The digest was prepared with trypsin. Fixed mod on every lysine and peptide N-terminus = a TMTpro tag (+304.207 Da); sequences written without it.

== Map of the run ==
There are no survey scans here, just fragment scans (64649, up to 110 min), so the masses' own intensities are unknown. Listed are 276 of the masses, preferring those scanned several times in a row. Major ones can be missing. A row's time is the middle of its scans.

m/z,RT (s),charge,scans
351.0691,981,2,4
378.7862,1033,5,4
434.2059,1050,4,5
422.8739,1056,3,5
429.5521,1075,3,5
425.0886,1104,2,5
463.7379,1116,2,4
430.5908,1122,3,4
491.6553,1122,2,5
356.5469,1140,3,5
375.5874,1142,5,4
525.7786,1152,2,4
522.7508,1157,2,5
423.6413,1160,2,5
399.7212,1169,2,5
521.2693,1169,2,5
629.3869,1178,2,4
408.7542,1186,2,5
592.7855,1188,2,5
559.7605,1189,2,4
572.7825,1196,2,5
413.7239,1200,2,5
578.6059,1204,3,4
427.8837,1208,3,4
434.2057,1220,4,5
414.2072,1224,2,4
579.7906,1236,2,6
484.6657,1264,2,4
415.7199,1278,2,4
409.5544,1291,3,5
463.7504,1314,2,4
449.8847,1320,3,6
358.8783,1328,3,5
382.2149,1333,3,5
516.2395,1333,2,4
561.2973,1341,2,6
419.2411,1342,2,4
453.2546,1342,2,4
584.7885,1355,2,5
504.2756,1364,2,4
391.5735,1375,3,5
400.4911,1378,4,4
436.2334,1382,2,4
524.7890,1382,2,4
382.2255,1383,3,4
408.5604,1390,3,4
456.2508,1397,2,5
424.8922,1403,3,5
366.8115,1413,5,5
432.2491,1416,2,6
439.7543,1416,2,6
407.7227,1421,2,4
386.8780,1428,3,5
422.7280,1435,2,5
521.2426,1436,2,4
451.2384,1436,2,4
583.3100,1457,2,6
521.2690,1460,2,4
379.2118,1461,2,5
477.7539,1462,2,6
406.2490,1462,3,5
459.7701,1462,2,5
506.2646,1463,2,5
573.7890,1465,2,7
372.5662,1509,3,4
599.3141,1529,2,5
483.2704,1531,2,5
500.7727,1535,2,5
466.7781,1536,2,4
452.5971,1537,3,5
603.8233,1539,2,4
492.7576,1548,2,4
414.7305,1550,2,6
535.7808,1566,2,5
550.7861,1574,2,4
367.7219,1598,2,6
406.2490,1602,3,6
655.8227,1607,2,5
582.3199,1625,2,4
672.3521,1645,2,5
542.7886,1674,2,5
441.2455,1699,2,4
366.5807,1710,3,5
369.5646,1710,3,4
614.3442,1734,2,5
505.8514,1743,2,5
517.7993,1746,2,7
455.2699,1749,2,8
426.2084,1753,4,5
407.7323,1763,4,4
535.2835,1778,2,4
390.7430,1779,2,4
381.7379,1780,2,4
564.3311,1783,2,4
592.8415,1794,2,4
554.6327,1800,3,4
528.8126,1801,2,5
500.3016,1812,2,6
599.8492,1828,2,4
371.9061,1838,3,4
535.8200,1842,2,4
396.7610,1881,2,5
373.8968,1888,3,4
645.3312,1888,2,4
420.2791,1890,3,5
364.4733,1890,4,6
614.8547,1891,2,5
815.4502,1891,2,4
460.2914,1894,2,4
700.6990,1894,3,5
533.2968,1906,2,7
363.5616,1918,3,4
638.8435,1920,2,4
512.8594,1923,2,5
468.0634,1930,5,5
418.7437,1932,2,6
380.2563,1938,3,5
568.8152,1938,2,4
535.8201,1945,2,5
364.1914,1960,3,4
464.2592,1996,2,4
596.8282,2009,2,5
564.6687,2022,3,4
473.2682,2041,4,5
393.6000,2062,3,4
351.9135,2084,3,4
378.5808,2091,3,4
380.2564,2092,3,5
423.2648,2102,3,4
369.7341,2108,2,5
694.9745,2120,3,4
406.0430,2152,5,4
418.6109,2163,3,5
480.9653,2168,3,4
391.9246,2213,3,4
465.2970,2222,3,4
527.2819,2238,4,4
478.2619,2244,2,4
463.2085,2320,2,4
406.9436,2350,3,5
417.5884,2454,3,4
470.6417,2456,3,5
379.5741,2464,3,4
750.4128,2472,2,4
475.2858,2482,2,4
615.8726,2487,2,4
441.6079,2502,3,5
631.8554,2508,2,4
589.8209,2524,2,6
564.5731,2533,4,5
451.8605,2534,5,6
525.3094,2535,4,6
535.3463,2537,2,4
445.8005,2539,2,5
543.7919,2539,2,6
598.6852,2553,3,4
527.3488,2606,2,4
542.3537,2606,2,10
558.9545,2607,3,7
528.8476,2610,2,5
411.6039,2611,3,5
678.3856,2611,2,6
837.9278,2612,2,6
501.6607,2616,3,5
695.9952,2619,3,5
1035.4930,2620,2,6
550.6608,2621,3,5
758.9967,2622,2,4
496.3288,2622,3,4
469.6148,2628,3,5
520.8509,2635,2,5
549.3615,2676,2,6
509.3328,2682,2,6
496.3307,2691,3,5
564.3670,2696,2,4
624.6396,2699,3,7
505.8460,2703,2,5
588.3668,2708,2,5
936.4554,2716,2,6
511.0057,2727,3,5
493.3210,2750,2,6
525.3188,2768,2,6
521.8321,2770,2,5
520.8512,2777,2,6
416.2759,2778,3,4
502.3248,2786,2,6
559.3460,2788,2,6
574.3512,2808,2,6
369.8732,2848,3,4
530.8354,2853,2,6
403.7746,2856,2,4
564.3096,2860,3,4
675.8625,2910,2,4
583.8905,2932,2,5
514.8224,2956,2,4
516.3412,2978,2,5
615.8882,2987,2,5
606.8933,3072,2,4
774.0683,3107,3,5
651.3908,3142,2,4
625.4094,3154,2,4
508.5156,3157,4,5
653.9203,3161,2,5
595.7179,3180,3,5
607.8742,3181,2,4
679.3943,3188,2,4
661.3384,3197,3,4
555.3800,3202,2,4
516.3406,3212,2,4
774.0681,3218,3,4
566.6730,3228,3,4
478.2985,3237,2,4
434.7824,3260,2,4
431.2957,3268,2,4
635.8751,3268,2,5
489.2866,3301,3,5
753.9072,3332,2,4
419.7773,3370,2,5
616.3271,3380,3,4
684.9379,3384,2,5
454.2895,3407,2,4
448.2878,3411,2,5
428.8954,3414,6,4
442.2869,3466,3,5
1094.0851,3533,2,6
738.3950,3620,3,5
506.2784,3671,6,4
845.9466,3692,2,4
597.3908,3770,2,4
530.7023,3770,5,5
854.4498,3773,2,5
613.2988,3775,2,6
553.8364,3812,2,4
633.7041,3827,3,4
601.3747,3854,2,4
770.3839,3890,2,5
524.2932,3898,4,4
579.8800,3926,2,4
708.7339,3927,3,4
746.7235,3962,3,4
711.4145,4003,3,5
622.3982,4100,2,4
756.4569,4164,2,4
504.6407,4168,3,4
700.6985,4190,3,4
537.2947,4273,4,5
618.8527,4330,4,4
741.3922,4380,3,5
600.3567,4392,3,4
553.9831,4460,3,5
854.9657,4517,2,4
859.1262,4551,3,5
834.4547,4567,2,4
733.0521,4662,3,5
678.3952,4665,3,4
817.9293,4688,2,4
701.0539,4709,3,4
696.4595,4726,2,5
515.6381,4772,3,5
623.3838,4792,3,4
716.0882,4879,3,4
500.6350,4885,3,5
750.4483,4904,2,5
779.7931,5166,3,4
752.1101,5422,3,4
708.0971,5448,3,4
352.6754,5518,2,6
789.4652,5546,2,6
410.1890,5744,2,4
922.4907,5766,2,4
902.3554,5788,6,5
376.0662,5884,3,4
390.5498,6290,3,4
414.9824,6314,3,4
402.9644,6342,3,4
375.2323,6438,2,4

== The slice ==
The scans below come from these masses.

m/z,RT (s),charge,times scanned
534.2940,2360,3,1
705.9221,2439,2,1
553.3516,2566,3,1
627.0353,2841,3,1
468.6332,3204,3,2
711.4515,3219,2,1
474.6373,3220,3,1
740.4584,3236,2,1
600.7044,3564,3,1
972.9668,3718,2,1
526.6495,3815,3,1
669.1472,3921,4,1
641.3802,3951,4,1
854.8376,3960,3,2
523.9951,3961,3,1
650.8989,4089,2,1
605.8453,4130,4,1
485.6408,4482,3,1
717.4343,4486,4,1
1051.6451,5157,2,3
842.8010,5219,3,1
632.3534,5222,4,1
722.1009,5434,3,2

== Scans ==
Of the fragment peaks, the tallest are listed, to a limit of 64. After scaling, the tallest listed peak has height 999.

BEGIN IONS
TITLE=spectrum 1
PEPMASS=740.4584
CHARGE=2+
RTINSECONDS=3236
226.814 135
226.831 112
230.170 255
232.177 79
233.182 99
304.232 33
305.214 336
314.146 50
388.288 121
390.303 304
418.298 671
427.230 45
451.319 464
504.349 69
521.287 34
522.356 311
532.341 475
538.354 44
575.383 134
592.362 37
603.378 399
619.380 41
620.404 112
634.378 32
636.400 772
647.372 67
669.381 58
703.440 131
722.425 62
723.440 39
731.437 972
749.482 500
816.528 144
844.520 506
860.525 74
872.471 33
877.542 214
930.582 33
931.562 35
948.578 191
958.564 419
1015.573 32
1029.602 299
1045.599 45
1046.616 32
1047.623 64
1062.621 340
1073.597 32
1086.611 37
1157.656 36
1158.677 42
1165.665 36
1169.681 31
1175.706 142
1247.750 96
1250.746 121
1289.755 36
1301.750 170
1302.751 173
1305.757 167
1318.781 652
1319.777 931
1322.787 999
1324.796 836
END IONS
Peptide: LNAQINAK
Confidence: confident
Could also be: -
Fragment matches: 305.214 = tag ion | 314.146 = NAQ internal | 390.303 = a1 | 418.298 = b1 | 427.230 = NAQI internal | 451.319 = y1 | 504.349 = a2 | 522.356 = y2 | 532.341 = b2 | 575.383 = a3 | 603.378 = b3 | 636.400 = y3 | 703.440 = a4 | 731.437 = b4 | 749.482 = y4 | 816.528 = a5 | 844.520 = b5 | 877.542 = y5 | 948.578 = y6 | 958.564 = b6 | 1029.602 = b7 | 1045.599 = y7-NH3 | 1062.621 = y7

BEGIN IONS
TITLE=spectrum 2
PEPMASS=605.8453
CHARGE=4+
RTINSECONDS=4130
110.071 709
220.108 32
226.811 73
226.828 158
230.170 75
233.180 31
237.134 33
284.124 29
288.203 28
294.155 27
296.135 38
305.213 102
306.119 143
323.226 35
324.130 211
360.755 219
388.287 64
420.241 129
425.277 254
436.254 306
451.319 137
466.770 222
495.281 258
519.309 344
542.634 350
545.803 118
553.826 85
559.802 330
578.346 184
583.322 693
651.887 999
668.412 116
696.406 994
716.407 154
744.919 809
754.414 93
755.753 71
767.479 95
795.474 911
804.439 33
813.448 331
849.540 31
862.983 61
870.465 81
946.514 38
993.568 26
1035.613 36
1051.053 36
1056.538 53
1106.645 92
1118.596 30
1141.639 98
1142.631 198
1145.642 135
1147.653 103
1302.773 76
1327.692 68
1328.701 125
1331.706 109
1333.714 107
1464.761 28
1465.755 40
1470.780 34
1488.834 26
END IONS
Peptide: MFLVHGEPVAADELRK
Confidence: confident
Could also be: -
Fragment matches: 110.071 = Imm-H | 237.134 = VH internal | 284.124 = GEP internal | 294.155 = VHG internal | 305.213 = tag ion | 306.119 = HGE-H2O internal | 324.130 = HGE internal | 360.755 = y3²⁺ | 425.277 = y4²⁺ | 436.254 = b1 | 451.319 = y1 | 466.770 = b5²⁺ | 495.281 = b6²⁺ | 542.634 = y12³⁺ | 553.826 = y7²⁺ | 559.802 = b7²⁺ | 583.322 = b2 | 651.887 = y9²⁺ | 668.412 = a3 | 696.406 = b3 | 716.407 = y10²⁺ | 744.919 = y11²⁺ | 767.479 = a4 | 795.474 = b4 | 804.439 = y12-H2O²⁺ | 813.448 = y12²⁺ | 849.540 = y4 | 862.983 = y13²⁺ | 1035.613 = y6 | 1106.645 = y7 | 1118.596 = b7 | 1302.773 = y9 | 1488.834 = y11

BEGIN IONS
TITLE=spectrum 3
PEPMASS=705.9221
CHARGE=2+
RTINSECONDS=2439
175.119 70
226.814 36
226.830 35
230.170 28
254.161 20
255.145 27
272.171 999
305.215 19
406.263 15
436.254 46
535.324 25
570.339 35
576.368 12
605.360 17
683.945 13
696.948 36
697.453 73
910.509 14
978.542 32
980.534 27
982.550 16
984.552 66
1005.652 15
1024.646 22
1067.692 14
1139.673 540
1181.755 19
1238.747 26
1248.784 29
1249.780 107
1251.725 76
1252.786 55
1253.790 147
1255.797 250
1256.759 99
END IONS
Peptide: MVGKDPR
Confidence: likely
Could also be: -
Fragment matches: 175.119 = y1 | 254.161 = y2-H2O | 255.145 = y2-NH3 | 272.171 = y2 | 305.215 = tag ion | 436.254 = b1 | 535.324 = b2 | 570.339 = b5²⁺ | 605.360 = GKD internal | 1024.646 = b4 | 1139.673 = b5

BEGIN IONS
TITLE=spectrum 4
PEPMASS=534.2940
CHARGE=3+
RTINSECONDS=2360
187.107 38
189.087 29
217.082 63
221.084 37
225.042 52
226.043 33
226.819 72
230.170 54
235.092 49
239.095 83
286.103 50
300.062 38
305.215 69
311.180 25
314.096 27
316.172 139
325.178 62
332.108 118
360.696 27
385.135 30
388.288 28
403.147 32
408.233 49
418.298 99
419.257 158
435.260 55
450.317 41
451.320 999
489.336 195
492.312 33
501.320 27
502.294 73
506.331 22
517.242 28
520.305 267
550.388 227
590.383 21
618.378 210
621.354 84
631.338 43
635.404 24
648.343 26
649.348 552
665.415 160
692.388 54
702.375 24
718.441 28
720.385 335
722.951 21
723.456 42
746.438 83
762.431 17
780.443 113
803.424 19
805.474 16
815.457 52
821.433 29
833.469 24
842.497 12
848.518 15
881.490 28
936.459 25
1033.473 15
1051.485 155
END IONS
Peptide: NTEATDDVK
Confidence: confident
Could also be: -
Fragment matches: 189.087 = TD-CO internal | 217.082 = TD internal | 305.215 = tag ion | 314.096 = TDD-H2O internal | 332.108 = TDD internal | 403.147 = ATDD internal | 419.257 = b1 | 451.320 = y1 | 492.312 = a2 | 502.294 = b2-H2O | 520.305 = b2 | 550.388 = y2 | 621.354 = a3 | 631.338 = b3-H2O | 649.348 = b3 | 665.415 = y3 | 692.388 = a4 | 702.375 = b4-H2O | 720.385 = b4 | 762.431 = y4-H2O | 780.443 = y4 | 803.424 = b5-H2O | 821.433 = b5 | 881.490 = y5 | 936.459 = b6 | 1033.473 = b7-H2O | 1051.485 = b7

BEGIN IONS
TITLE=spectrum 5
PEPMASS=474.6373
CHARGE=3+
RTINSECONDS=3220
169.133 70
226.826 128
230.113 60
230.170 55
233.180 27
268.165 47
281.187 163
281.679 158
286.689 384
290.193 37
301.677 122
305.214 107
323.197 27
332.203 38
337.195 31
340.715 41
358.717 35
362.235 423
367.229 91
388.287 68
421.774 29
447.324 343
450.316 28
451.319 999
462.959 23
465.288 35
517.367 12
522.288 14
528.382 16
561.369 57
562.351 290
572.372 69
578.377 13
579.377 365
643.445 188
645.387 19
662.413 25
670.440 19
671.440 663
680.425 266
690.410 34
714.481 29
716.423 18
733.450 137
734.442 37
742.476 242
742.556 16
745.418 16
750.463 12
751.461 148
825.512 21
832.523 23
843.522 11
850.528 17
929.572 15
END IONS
Peptide: GIPVATQK
Confidence: confident
Could also be: -
Fragment matches: 230.113 = TQ internal | 268.165 = PVA internal | 281.679 = y2-NH3²⁺ | 290.193 = y2²⁺ | 305.214 = tag ion | 332.203 = y3-NH3²⁺ | 340.715 = y3²⁺ | 362.235 = b1 | 367.229 = y4-H2O²⁺ | 447.324 = a2 | 451.319 = y1 | 465.288 = y6-H2O²⁺ | 561.369 = y2-H2O | 562.351 = y2-NH3 | 572.372 = b3 | 579.377 = y2 | 643.445 = a4 | 662.413 = y3-H2O | 671.440 = b4 | 680.425 = y3 | 714.481 = a5 | 733.450 = y4-H2O | 734.442 = y4-NH3 | 742.476 = b5 | 751.461 = y4 | 825.512 = b6-H2O | 832.523 = y5-H2O | 843.522 = b6 | 850.528 = y5 | 929.572 = y6-H2O

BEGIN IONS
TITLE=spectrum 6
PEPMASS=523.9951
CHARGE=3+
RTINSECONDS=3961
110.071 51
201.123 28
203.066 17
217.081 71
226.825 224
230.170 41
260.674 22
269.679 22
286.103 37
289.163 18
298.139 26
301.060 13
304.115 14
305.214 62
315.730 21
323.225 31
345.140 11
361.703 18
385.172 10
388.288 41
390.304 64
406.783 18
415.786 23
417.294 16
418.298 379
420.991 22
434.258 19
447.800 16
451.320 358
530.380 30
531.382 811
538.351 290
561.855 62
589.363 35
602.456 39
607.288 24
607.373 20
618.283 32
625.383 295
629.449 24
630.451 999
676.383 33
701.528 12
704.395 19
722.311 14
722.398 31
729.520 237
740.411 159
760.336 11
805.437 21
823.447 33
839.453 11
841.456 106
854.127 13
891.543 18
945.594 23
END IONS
Peptide: IIVVTDSSK
Confidence: confident
Could also be: -
Fragment matches: 201.123 = VT internal | 203.066 = DS internal | 217.081 = TD internal | 260.674 = y2-H2O²⁺ | 269.679 = y2²⁺ | 286.103 = TDS-H2O internal | 304.115 = TDS internal | 305.214 = tag ion | 361.703 = y4-H2O²⁺ | 390.304 = a1 | 418.298 = b1 | 451.320 = y1 | 531.382 = b2 | 538.351 = y2 | 602.456 = a3 | 607.373 = y3-H2O | 625.383 = y3 | 630.451 = b3 | 701.528 = a4 | 722.398 = y4-H2O | 729.520 = b4 | 740.411 = y4 | 823.447 = y5-H2O | 841.456 = y5 | 945.594 = b6

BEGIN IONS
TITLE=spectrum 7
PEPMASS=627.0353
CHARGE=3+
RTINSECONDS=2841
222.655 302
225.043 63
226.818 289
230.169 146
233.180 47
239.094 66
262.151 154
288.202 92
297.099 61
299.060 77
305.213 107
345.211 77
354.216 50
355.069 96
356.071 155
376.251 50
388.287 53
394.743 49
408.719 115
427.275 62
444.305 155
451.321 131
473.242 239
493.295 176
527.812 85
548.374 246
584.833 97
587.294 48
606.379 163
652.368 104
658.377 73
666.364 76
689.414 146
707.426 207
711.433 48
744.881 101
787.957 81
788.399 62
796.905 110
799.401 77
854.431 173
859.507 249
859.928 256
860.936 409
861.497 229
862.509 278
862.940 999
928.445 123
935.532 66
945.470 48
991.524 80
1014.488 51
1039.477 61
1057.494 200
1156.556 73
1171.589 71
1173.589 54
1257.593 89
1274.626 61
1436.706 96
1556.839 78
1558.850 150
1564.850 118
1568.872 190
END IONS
Peptide: AMKDNYPK
Confidence: probable
Could also be: -
Fragment matches: 305.213 = tag ion | 376.251 = b1 | 451.321 = y1 | 527.812 = b4²⁺ | 548.374 = y2 | 584.833 = b5²⁺ | 666.364 = b6²⁺ | 711.433 = y3
Apparently also in the isolation window: STLTVEEEQDRLR (3+), giving 288.202 = y2 | 444.305 = y3 | 493.295 = b2 | 606.379 = b3 | 707.426 = b4 | 935.532 = b6 | 945.470 = y7 | 1173.589 = y9 | 1274.626 = y10 | 1436.706 = b10

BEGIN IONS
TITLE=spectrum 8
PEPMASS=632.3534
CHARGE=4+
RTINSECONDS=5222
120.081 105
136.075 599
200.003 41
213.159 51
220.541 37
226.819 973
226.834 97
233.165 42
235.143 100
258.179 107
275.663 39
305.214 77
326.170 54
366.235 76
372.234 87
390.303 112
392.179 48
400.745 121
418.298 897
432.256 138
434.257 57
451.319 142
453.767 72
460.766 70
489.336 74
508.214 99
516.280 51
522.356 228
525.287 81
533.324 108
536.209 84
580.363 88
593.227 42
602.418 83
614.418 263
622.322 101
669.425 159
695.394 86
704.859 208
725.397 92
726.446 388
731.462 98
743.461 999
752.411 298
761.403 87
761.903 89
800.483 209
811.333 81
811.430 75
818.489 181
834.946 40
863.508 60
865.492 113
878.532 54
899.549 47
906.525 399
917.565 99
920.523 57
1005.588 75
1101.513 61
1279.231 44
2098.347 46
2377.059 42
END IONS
Peptide: IPVEYVLFPDEGHGFAK
Confidence: confident
Could also be: -
Fragment matches: 120.081 = Imm-F | 136.075 = Imm-Y | 213.159 = VL internal | 305.214 = tag ion | 326.170 = PVE internal | 390.303 = a1 | 392.179 = VEY internal | 418.298 = b1 | 432.256 = y5²⁺ | 451.319 = y1 | 460.766 = y6²⁺ | 516.280 = y7-H2O²⁺ | 522.356 = y2 | 525.287 = y7²⁺ | 536.209 = PDEGH internal | 593.227 = PDEGHG internal | 614.418 = b3 | 622.322 = y9-H2O²⁺ | 669.425 = y3 | 704.859 = y10²⁺ | 726.446 = y4 | 743.461 = b4 | 761.403 = y11²⁺ | 761.903 = y11²⁺ iso1 | 863.508 = y5 | 878.532 = a5 | 906.525 = b5 | 920.523 = y6 | 1005.588 = b6
Apparently also in the isolation window: IALESVLLGDKE (3+), giving 489.336 = b2 | 580.363 = y2 | 602.418 = b3 | 731.462 = b4 | 752.411 = y4 | 818.489 = b5 | 865.492 = y5 | 917.565 = b6

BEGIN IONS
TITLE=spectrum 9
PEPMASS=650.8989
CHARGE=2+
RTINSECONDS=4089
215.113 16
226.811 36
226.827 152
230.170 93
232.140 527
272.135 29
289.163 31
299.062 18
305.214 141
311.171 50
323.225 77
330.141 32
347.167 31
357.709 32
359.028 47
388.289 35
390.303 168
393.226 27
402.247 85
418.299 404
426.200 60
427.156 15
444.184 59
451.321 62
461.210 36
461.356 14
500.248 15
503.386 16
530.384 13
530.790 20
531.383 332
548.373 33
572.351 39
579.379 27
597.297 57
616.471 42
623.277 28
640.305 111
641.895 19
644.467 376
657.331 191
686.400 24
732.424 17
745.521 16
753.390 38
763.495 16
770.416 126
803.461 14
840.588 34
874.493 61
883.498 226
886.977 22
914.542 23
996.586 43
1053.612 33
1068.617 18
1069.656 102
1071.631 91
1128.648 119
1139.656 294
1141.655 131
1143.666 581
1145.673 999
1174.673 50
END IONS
Peptide: IILPVNDGR
Confidence: confident
Could also be: -
Fragment matches: 215.113 = y2-NH3 | 232.140 = y2 | 305.214 = tag ion | 311.171 = PVN internal | 330.141 = y3-NH3 | 347.167 = y3 | 390.303 = a1 | 418.299 = b1 | 426.200 = PVND internal | 444.184 = y4-NH3 | 461.210 = y4 | 503.386 = a2 | 531.383 = b2 | 616.471 = a3 | 640.305 = y6-NH3 | 641.895 = p-H2O²⁺ | 644.467 = b3 | 657.331 = y6 | 753.390 = y7-NH3 | 770.416 = y7 | 840.588 = b5 | 883.498 = y8 | 1069.656 = b7

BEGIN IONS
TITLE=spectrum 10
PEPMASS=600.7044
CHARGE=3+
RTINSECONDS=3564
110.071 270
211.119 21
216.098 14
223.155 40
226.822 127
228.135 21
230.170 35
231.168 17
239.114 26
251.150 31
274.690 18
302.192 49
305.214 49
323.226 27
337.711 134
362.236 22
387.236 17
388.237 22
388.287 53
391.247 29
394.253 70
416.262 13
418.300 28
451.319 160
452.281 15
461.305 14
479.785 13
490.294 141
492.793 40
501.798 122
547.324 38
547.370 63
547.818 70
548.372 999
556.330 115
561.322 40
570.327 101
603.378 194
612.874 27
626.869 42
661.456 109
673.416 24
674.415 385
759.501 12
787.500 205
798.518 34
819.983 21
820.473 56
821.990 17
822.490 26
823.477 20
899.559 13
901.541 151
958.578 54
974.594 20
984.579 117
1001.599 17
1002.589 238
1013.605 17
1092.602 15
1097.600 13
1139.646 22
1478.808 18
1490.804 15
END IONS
Peptide: GQIAINTHLPK
Confidence: confident
Could also be: -
Fragment matches: 110.071 = Imm-H | 211.119 = TH-CO internal | 216.098 = NT internal | 223.155 = HL-CO internal | 228.135 = IN internal | 239.114 = TH internal | 251.150 = HL internal | 274.690 = y2²⁺ | 305.214 = tag ion | 362.236 = b1 | 391.247 = y4-NH3²⁺ | 451.319 = y1 | 490.294 = b2 | 548.372 = y2 | 561.322 = b8-H2O²⁺ | 570.327 = b8²⁺ | 603.378 = b3 | 626.869 = b9²⁺ | 661.456 = y3 | 674.415 = b4 | 759.501 = a5 | 787.500 = b5 | 798.518 = y4 | 899.559 = y5 | 901.541 = b6 | 974.594 = a7 | 984.579 = b7-H2O | 1002.589 = b7 | 1013.605 = y6 | 1139.646 = b8

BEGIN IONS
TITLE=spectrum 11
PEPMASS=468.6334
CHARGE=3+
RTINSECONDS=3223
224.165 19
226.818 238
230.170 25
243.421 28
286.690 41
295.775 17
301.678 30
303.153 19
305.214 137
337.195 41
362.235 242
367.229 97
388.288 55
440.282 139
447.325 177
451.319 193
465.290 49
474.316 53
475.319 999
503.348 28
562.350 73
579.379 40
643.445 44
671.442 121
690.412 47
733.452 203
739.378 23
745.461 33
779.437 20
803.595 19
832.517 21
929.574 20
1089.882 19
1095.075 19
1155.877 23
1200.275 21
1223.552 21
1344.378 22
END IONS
Relative to scan 5, the neutral mass is about 18.01 Da lighter. Shared peaks include that scan's b1, b4, y1 and y2. Shifted by that mass: that scan's y4 to 733.452, y5 to 832.517.
Peptide: GIPVAT(-h2o)QK
Confidence: probable
Could also be: -
Fragment matches: 305.214 = tag ion | 362.235 = b1 | 367.229 = y4²⁺ | 447.325 = a2 | 451.319 = y1 | 465.290 = y6²⁺ | 475.319 = b2 | 562.350 = y2-NH3 | 579.379 = y2 | 643.445 = a4 | 671.442 = b4 | 733.452 = y4 | 832.517 = y5 | 929.574 = y6

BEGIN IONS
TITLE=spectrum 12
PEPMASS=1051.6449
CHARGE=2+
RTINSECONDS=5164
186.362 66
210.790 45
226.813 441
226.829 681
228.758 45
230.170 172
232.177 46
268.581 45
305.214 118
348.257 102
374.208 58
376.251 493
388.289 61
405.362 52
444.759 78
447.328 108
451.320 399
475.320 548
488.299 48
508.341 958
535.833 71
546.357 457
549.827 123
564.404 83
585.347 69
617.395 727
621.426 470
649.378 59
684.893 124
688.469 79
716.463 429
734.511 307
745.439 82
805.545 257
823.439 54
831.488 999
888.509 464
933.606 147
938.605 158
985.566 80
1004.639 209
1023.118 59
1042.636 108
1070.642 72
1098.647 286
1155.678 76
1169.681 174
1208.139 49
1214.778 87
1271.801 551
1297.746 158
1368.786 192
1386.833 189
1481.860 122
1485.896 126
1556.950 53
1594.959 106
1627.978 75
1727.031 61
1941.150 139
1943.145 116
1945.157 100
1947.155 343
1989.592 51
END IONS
Peptide: AVAAVN(deam)GPIAQALIGK
Confidence: possible
Could also be: AVAAVN(deam)GPIAQAILGK (possible)
Leucine and isoleucine cannot be told apart here.
Fragment matches, assuming the first: 305.214 = tag ion | 348.257 = a1 | 376.251 = b1 | 447.328 = a2 | 451.320 = y1 | 475.320 = b2 | 508.341 = y2 | 546.357 = b3 | 617.395 = b4 | 621.426 = y3 | 688.469 = a5 | 716.463 = b5 | 734.511 = y4 | 805.545 = y5 | 831.488 = b6 | 888.509 = b7 | 933.606 = y6 | 985.566 = b8 | 1004.639 = y7 | 1042.636 = p-H2O²⁺ | 1098.647 = b9 | 1169.681 = b10 | 1214.778 = y9 | 1271.801 = y10 | 1297.746 = b11 | 1368.786 = b12 | 1386.833 = y11 | 1481.860 = b13 | 1485.896 = y12 | 1594.959 = b14 | 1627.978 = y14 | 1727.031 = y15

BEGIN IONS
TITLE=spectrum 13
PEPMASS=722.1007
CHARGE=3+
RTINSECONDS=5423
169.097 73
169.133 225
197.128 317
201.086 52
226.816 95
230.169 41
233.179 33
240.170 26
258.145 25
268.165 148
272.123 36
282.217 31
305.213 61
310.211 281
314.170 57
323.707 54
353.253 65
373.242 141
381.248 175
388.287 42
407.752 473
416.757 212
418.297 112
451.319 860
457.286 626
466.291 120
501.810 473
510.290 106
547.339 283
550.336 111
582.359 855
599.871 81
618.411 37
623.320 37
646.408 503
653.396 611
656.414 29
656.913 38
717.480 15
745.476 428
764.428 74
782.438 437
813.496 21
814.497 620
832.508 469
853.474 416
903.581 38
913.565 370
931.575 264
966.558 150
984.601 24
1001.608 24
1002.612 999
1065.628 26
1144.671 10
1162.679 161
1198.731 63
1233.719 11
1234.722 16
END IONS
Peptide: IEVVSVAPVLAEAMK
Confidence: confident
Could also be: -
Fragment matches: 169.097 = AP internal | 169.133 = PV-CO internal | 197.128 = PV internal | 201.086 = AE internal | 258.145 = SVA internal | 268.165 = VAP internal | 272.123 = AEA internal | 305.213 = tag ion | 310.211 = PVL internal | 314.170 = LAE internal | 381.248 = APVL internal | 418.297 = b1 | 451.319 = y1 | 510.290 = PVLAE internal | 547.339 = b2 | 582.359 = y2 | 618.411 = a3 | 646.408 = b3 | 653.396 = y3 | 717.480 = a4 | 745.476 = b4 | 764.428 = y4-H2O | 782.438 = y4 | 814.497 = b5-H2O | 832.508 = b5 | 853.474 = y5 | 903.581 = a6 | 913.565 = b6-H2O | 931.575 = b6 | 966.558 = y6 | 984.601 = b7-H2O | 1002.612 = b7 | 1065.628 = y7 | 1144.671 = y8-H2O | 1162.679 = y8 | 1198.731 = b9 | 1233.719 = y9 | 1234.722 = y9 iso1

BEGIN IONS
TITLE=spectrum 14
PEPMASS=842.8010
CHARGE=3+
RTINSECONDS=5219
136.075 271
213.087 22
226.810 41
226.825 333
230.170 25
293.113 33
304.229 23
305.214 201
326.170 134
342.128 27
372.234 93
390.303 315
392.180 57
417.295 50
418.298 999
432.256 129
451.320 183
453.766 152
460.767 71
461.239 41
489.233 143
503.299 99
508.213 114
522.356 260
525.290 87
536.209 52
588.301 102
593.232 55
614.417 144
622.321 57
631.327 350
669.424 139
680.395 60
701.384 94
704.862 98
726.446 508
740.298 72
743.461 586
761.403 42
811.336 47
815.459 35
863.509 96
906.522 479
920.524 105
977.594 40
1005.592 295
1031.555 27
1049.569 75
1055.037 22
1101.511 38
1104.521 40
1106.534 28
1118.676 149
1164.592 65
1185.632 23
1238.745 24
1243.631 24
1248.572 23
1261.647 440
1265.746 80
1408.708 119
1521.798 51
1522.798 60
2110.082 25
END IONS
Same neutral mass as scan 8, at another charge and at about the same time. Shared peaks include that scan's y4, y5, y5²⁺, y6, y6²⁺, y7²⁺, y10²⁺ and y11²⁺.
Peptide: IPVEYVLFPDEGHGFAK
Confidence: confident
Could also be: -
Fragment matches: 136.075 = Imm-Y | 213.087 = PD internal | 293.113 = EY internal | 305.214 = tag ion | 326.170 = PVE internal | 342.128 = PDE internal | 390.303 = a1 | 392.180 = VEY internal | 418.298 = b1 | 432.256 = y5²⁺ | 451.320 = y1 | 460.767 = y6²⁺ | 489.233 = PVEY internal | 522.356 = y2 | 525.290 = y7²⁺ | 536.209 = PDEGH internal | 588.301 = PVEYV internal | 593.232 = PDEGHG internal | 614.417 = b3 | 622.321 = y9-H2O²⁺ | 631.327 = y9²⁺ | 669.424 = y3 | 701.384 = PVEYVL internal | 704.862 = y10²⁺ | 726.446 = y4 | 743.461 = b4 | 761.403 = y11²⁺ | 863.509 = y5 | 906.522 = b5 | 920.524 = y6 | 977.594 = a6 | 1005.592 = b6 | 1031.555 = y7-H2O | 1049.569 = y7 | 1118.676 = b7 | 1164.592 = y8 | 1243.631 = y9-H2O | 1261.647 = y9 | 1265.746 = b8 | 1408.708 = y10 | 1521.798 = y11 | 1522.798 = y11 iso1

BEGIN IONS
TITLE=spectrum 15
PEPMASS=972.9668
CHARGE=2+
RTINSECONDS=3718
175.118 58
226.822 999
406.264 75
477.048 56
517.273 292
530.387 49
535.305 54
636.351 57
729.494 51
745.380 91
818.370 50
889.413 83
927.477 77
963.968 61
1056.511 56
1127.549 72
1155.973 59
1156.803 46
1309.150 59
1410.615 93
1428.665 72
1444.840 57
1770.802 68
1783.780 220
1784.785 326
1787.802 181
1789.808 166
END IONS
Peptide: TETYQEAWDLNDR
Confidence: confident
Could also be: -
Fragment matches: 175.118 = y1 | 406.264 = b1 | 517.273 = y4 | 535.305 = b2 | 636.351 = b3 | 818.370 = y6 | 889.413 = y7 | 927.477 = b5 | 963.968 = p-H2O²⁺ | 1056.511 = b6 | 1127.549 = b7 | 1410.615 = y11 | 1428.665 = b9 | 1770.802 = b12

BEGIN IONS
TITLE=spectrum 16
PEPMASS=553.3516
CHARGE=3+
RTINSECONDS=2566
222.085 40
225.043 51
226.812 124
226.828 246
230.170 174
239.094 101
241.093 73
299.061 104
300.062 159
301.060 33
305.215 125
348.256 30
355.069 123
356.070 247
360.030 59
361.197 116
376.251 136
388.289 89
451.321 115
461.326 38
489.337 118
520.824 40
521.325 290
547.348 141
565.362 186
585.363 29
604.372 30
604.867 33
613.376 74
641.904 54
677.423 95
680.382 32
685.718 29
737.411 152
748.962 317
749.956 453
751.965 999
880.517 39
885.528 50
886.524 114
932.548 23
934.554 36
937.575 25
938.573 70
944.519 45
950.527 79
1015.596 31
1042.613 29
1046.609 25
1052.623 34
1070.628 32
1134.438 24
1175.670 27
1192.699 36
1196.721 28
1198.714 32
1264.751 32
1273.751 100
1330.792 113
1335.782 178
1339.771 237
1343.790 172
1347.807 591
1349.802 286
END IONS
Peptide: ALKGDNK
Confidence: probable
Could also be: -
Fragment matches: 305.215 = tag ion | 348.256 = a1 | 376.251 = b1 | 451.321 = y1 | 461.326 = b3²⁺ | 489.337 = b2 | 547.348 = b5²⁺ | 565.362 = y2 | 585.363 = y5²⁺ | 604.372 = b6²⁺ | 641.904 = y6²⁺ | 680.382 = y3 | 737.411 = y4

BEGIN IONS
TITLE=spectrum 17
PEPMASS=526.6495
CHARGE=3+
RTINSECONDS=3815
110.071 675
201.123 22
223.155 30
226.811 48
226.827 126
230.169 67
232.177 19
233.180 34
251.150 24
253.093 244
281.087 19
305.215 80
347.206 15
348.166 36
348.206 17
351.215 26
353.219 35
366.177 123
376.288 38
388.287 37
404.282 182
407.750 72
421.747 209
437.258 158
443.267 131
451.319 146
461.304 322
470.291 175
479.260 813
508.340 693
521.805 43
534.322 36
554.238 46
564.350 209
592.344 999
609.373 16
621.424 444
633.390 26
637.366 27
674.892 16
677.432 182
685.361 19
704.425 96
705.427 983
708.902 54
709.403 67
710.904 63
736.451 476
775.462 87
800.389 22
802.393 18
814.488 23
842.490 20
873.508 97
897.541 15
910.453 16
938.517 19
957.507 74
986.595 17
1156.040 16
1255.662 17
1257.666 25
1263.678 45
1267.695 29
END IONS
Peptide: VGMLHDIGK
Confidence: confident
Could also be: -
Fragment matches: 110.071 = Imm-H | 223.155 = LH-CO internal | 251.150 = LH internal | 253.093 = HD internal | 305.215 = tag ion | 366.177 = LHD internal | 376.288 = a1 | 404.282 = b1 | 421.747 = b5²⁺ | 437.258 = y5²⁺ | 451.319 = y1 | 461.304 = b2 | 479.260 = b6²⁺ | 508.340 = y2 | 564.350 = a3 | 592.344 = b3 | 621.424 = y3 | 677.432 = a4 | 705.427 = b4 | 736.451 = y4 | 814.488 = a5 | 842.490 = b5 | 873.508 = y5 | 957.507 = b6 | 986.595 = y6

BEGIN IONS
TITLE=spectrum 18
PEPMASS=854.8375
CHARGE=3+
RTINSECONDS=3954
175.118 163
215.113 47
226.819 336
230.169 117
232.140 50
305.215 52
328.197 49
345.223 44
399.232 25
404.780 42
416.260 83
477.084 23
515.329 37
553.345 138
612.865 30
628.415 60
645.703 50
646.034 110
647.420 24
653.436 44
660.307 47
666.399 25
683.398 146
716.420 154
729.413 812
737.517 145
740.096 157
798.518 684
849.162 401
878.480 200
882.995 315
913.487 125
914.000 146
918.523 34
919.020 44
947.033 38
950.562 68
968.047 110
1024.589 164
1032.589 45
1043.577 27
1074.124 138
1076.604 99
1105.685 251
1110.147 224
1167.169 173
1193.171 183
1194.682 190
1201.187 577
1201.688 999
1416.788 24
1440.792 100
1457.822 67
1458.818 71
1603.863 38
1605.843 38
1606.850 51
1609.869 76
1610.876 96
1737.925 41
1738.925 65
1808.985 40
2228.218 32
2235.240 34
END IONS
Peptide: KAPAEPQRYDAVLVAIGR
Confidence: confident
Could also be: -
Fragment matches: 175.118 = y1 | 215.113 = y2-NH3 | 232.140 = y2 | 305.215 = tag ion | 328.197 = y3-NH3 | 345.223 = y3 | 399.232 = y4-NH3 | 404.780 = b2²⁺ | 416.260 = y4 | 515.329 = y5 | 553.345 = b5²⁺ | 628.415 = y6 | 660.307 = PQRYD internal | 729.413 = y13²⁺ | 737.517 = b1 | 798.518 = y8 | 849.162 = p-NH3³⁺ | 882.995 = b10²⁺ | 968.047 = b12²⁺ | 1024.589 = b13²⁺ | 1074.124 = b14²⁺ | 1076.604 = y10 | 1105.685 = b5 | 1440.792 = y13-NH3 | 1457.822 = y13 | 1458.818 = y13 iso1 | 1737.925 = y16-NH3 | 1738.925 = y16-NH3 iso1

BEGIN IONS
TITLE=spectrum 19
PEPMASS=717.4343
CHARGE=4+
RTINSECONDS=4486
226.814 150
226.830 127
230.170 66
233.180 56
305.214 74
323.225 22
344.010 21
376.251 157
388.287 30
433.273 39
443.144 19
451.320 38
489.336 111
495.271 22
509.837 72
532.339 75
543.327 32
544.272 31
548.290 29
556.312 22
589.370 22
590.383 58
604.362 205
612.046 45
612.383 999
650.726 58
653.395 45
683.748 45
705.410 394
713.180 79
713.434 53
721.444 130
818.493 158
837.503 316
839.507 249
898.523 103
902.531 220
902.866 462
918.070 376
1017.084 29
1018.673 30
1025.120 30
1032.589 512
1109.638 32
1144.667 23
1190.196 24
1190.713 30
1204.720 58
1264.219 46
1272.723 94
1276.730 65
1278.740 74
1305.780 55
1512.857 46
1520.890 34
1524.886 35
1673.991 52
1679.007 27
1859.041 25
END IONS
Peptide: ALTDIVDPKTGEALVKAGR
Confidence: confident
Could also be: -
Fragment matches: 305.214 = tag ion | 376.251 = b1 | 489.336 = b2 | 509.837 = y7²⁺ | 590.383 = b3 | 612.383 = y12³⁺ | 650.726 = y13³⁺ | 653.395 = y10²⁺ | 683.748 = y14³⁺ | 705.410 = b4 | 713.180 = p-NH3⁴⁺ | 713.434 = p-NH3⁴⁺ iso1 | 721.444 = y15³⁺ | 818.493 = b5 | 918.070 = y12²⁺ | 1017.084 = b14²⁺ | 1018.673 = y7 | 1025.120 = y14²⁺ | 1032.589 = b7 | 1305.780 = y10

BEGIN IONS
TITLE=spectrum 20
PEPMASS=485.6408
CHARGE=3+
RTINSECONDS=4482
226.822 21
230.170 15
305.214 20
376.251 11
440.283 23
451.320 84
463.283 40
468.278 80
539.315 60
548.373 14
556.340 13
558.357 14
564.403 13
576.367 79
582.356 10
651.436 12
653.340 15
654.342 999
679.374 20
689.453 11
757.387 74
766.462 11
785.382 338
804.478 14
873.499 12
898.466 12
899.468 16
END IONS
Peptide: ASLIDSLK
Confidence: confident
Could also be: -
Fragment matches: 305.214 = tag ion | 376.251 = b1 | 451.320 = y1 | 463.283 = b2 | 548.373 = a3 | 558.357 = b3-H2O | 564.403 = y2 | 576.367 = b3 | 651.436 = y3 | 689.453 = b4 | 766.462 = y4 | 804.478 = b5 | 873.499 = b6-H2O

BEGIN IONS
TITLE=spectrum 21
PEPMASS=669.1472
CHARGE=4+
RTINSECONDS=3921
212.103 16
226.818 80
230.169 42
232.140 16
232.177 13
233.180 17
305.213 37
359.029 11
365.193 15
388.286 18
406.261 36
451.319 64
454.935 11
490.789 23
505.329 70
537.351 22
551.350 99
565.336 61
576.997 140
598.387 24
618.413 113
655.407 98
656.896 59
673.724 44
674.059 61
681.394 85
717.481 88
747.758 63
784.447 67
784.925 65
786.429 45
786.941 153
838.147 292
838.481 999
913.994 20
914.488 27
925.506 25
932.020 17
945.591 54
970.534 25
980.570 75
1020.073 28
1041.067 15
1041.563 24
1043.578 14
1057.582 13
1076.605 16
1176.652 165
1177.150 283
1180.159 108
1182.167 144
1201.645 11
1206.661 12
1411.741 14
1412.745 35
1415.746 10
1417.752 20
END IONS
Peptide: TVIVLDRPNPAGRPVEGFK
Confidence: confident
Could also be: -
Fragment matches: 305.213 = tag ion | 406.261 = b1 | 451.319 = y1 | 490.789 = y6²⁺ | 505.329 = b2 | 551.350 = b7²⁺ | 565.336 = b13³⁺ | 576.997 = y13³⁺ | 598.387 = y2 | 618.413 = b3 | 655.407 = y3 | 656.896 = b9²⁺ | 673.724 = b16³⁺ | 674.059 = b16³⁺ iso1 | 681.394 = y10²⁺ | 717.481 = b4 | 784.447 = y4 | 786.941 = y12²⁺ | 913.994 = y14-NH3²⁺ | 914.488 = y14-NH3²⁺ iso1 | 945.591 = b6 | 970.534 = y15-NH3²⁺ | 980.570 = y6 | 1020.073 = y16-NH3²⁺ | 1076.605 = y17-NH3²⁺

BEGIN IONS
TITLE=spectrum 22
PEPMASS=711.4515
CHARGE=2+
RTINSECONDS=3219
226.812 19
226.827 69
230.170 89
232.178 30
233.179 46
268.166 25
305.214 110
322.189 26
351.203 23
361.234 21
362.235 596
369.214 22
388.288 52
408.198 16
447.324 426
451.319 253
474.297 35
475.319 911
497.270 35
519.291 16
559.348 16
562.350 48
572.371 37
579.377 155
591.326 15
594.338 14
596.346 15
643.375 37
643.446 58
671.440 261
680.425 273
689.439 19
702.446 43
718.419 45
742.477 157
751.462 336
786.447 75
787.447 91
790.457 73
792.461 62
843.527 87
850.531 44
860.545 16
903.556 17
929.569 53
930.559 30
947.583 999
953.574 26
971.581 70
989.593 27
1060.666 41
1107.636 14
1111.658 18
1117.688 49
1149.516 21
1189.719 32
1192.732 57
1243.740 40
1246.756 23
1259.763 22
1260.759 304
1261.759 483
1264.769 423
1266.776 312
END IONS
Same neutral mass as scan 5, at another charge and at about the same time. The peaks in common include scan 5's b4, b5, b6, y1, y2, y3, y4 and y5.
Peptide: GIPVATQK
Confidence: confident
Could also be: -
Fragment matches: 268.166 = PVA internal | 305.214 = tag ion | 362.235 = b1 | 369.214 = PVAT internal | 447.324 = a2 | 451.319 = y1 | 474.297 = y6²⁺ | 475.319 = b2 | 497.270 = PVATQ internal | 562.350 = y2-NH3 | 572.371 = b3 | 579.377 = y2 | 643.446 = a4 | 671.440 = b4 | 680.425 = y3 | 702.446 = p-H2O²⁺ | 742.477 = b5 | 751.462 = y4 | 843.527 = b6 | 850.531 = y5 | 929.569 = y6-H2O | 930.559 = y6-NH3 | 947.583 = y6 | 953.574 = b7-H2O | 971.581 = b7 | 1060.666 = y7

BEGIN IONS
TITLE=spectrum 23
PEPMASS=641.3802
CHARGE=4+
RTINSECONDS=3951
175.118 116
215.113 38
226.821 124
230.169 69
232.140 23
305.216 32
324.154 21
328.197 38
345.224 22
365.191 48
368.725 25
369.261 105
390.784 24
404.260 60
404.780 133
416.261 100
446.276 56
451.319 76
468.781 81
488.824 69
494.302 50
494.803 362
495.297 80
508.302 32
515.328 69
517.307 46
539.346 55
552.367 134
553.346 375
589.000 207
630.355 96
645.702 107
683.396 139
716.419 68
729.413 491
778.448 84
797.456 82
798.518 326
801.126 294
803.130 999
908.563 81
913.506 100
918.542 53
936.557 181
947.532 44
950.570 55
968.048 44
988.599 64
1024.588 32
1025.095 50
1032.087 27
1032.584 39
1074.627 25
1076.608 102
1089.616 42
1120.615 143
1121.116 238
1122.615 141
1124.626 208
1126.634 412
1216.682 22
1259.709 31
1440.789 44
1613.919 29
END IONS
The same neutral mass as scan 18, at another charge and at about the same time. Shared peaks include that scan's y1, y2, y3, y4, y5, y8, y10 and y13²⁺.
Peptide: KAPAEPQRYDAVLVAIGR
Confidence: confident
Could also be: -
Fragment matches: 175.118 = y1 | 215.113 = y2-NH3 | 232.140 = y2 | 305.216 = tag ion | 328.197 = y3-NH3 | 345.224 = y3 | 369.261 = b1²⁺ | 404.780 = b2²⁺ | 416.261 = y4 | 488.824 = b4²⁺ | 515.328 = y5 | 553.346 = b5²⁺ | 589.000 = b10³⁺ | 645.702 = b12³⁺ | 683.396 = b13³⁺ | 716.419 = b14³⁺ | 729.413 = y13²⁺ | 798.518 = y8 | 913.506 = y17²⁺ | 968.048 = b12²⁺ | 1024.588 = b13²⁺ | 1025.095 = b13²⁺ iso1 | 1076.608 = y10 | 1440.789 = y13-NH3

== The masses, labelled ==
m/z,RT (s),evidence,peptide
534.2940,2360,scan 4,NTEATDDVK
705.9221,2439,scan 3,MVGKDPR (uncertain)
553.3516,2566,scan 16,ALKGDNK
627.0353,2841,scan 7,AMKDNYPK
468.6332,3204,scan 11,GIPVAT(-h2o)QK
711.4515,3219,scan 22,GIPVATQK
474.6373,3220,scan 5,GIPVATQK
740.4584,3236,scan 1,LNAQINAK
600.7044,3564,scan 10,GQIAINTHLPK
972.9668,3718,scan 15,TETYQEAWDLNDR
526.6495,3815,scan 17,VGMLHDIGK
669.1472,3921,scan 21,TVIVLDRPNPAGRPVEGFK
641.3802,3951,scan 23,KAPAEPQRYDAVLVAIGR
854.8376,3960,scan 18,KAPAEPQRYDAVLVAIGR
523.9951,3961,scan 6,IIVVTDSSK
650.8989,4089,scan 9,IILPVNDGR
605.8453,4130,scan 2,MFLVHGEPVAADELRK
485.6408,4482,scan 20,ASLIDSLK
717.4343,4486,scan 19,ALTDIVDPKTGEALVKAGR
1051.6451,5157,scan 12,AVAAVN(deam)GPIAQALIGK (I or L uncertain)
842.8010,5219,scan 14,IPVEYVLFPDEGHGFAK
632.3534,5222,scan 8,IPVEYVLFPDEGHGFAK
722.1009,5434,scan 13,IEVVSVAPVLAEAMK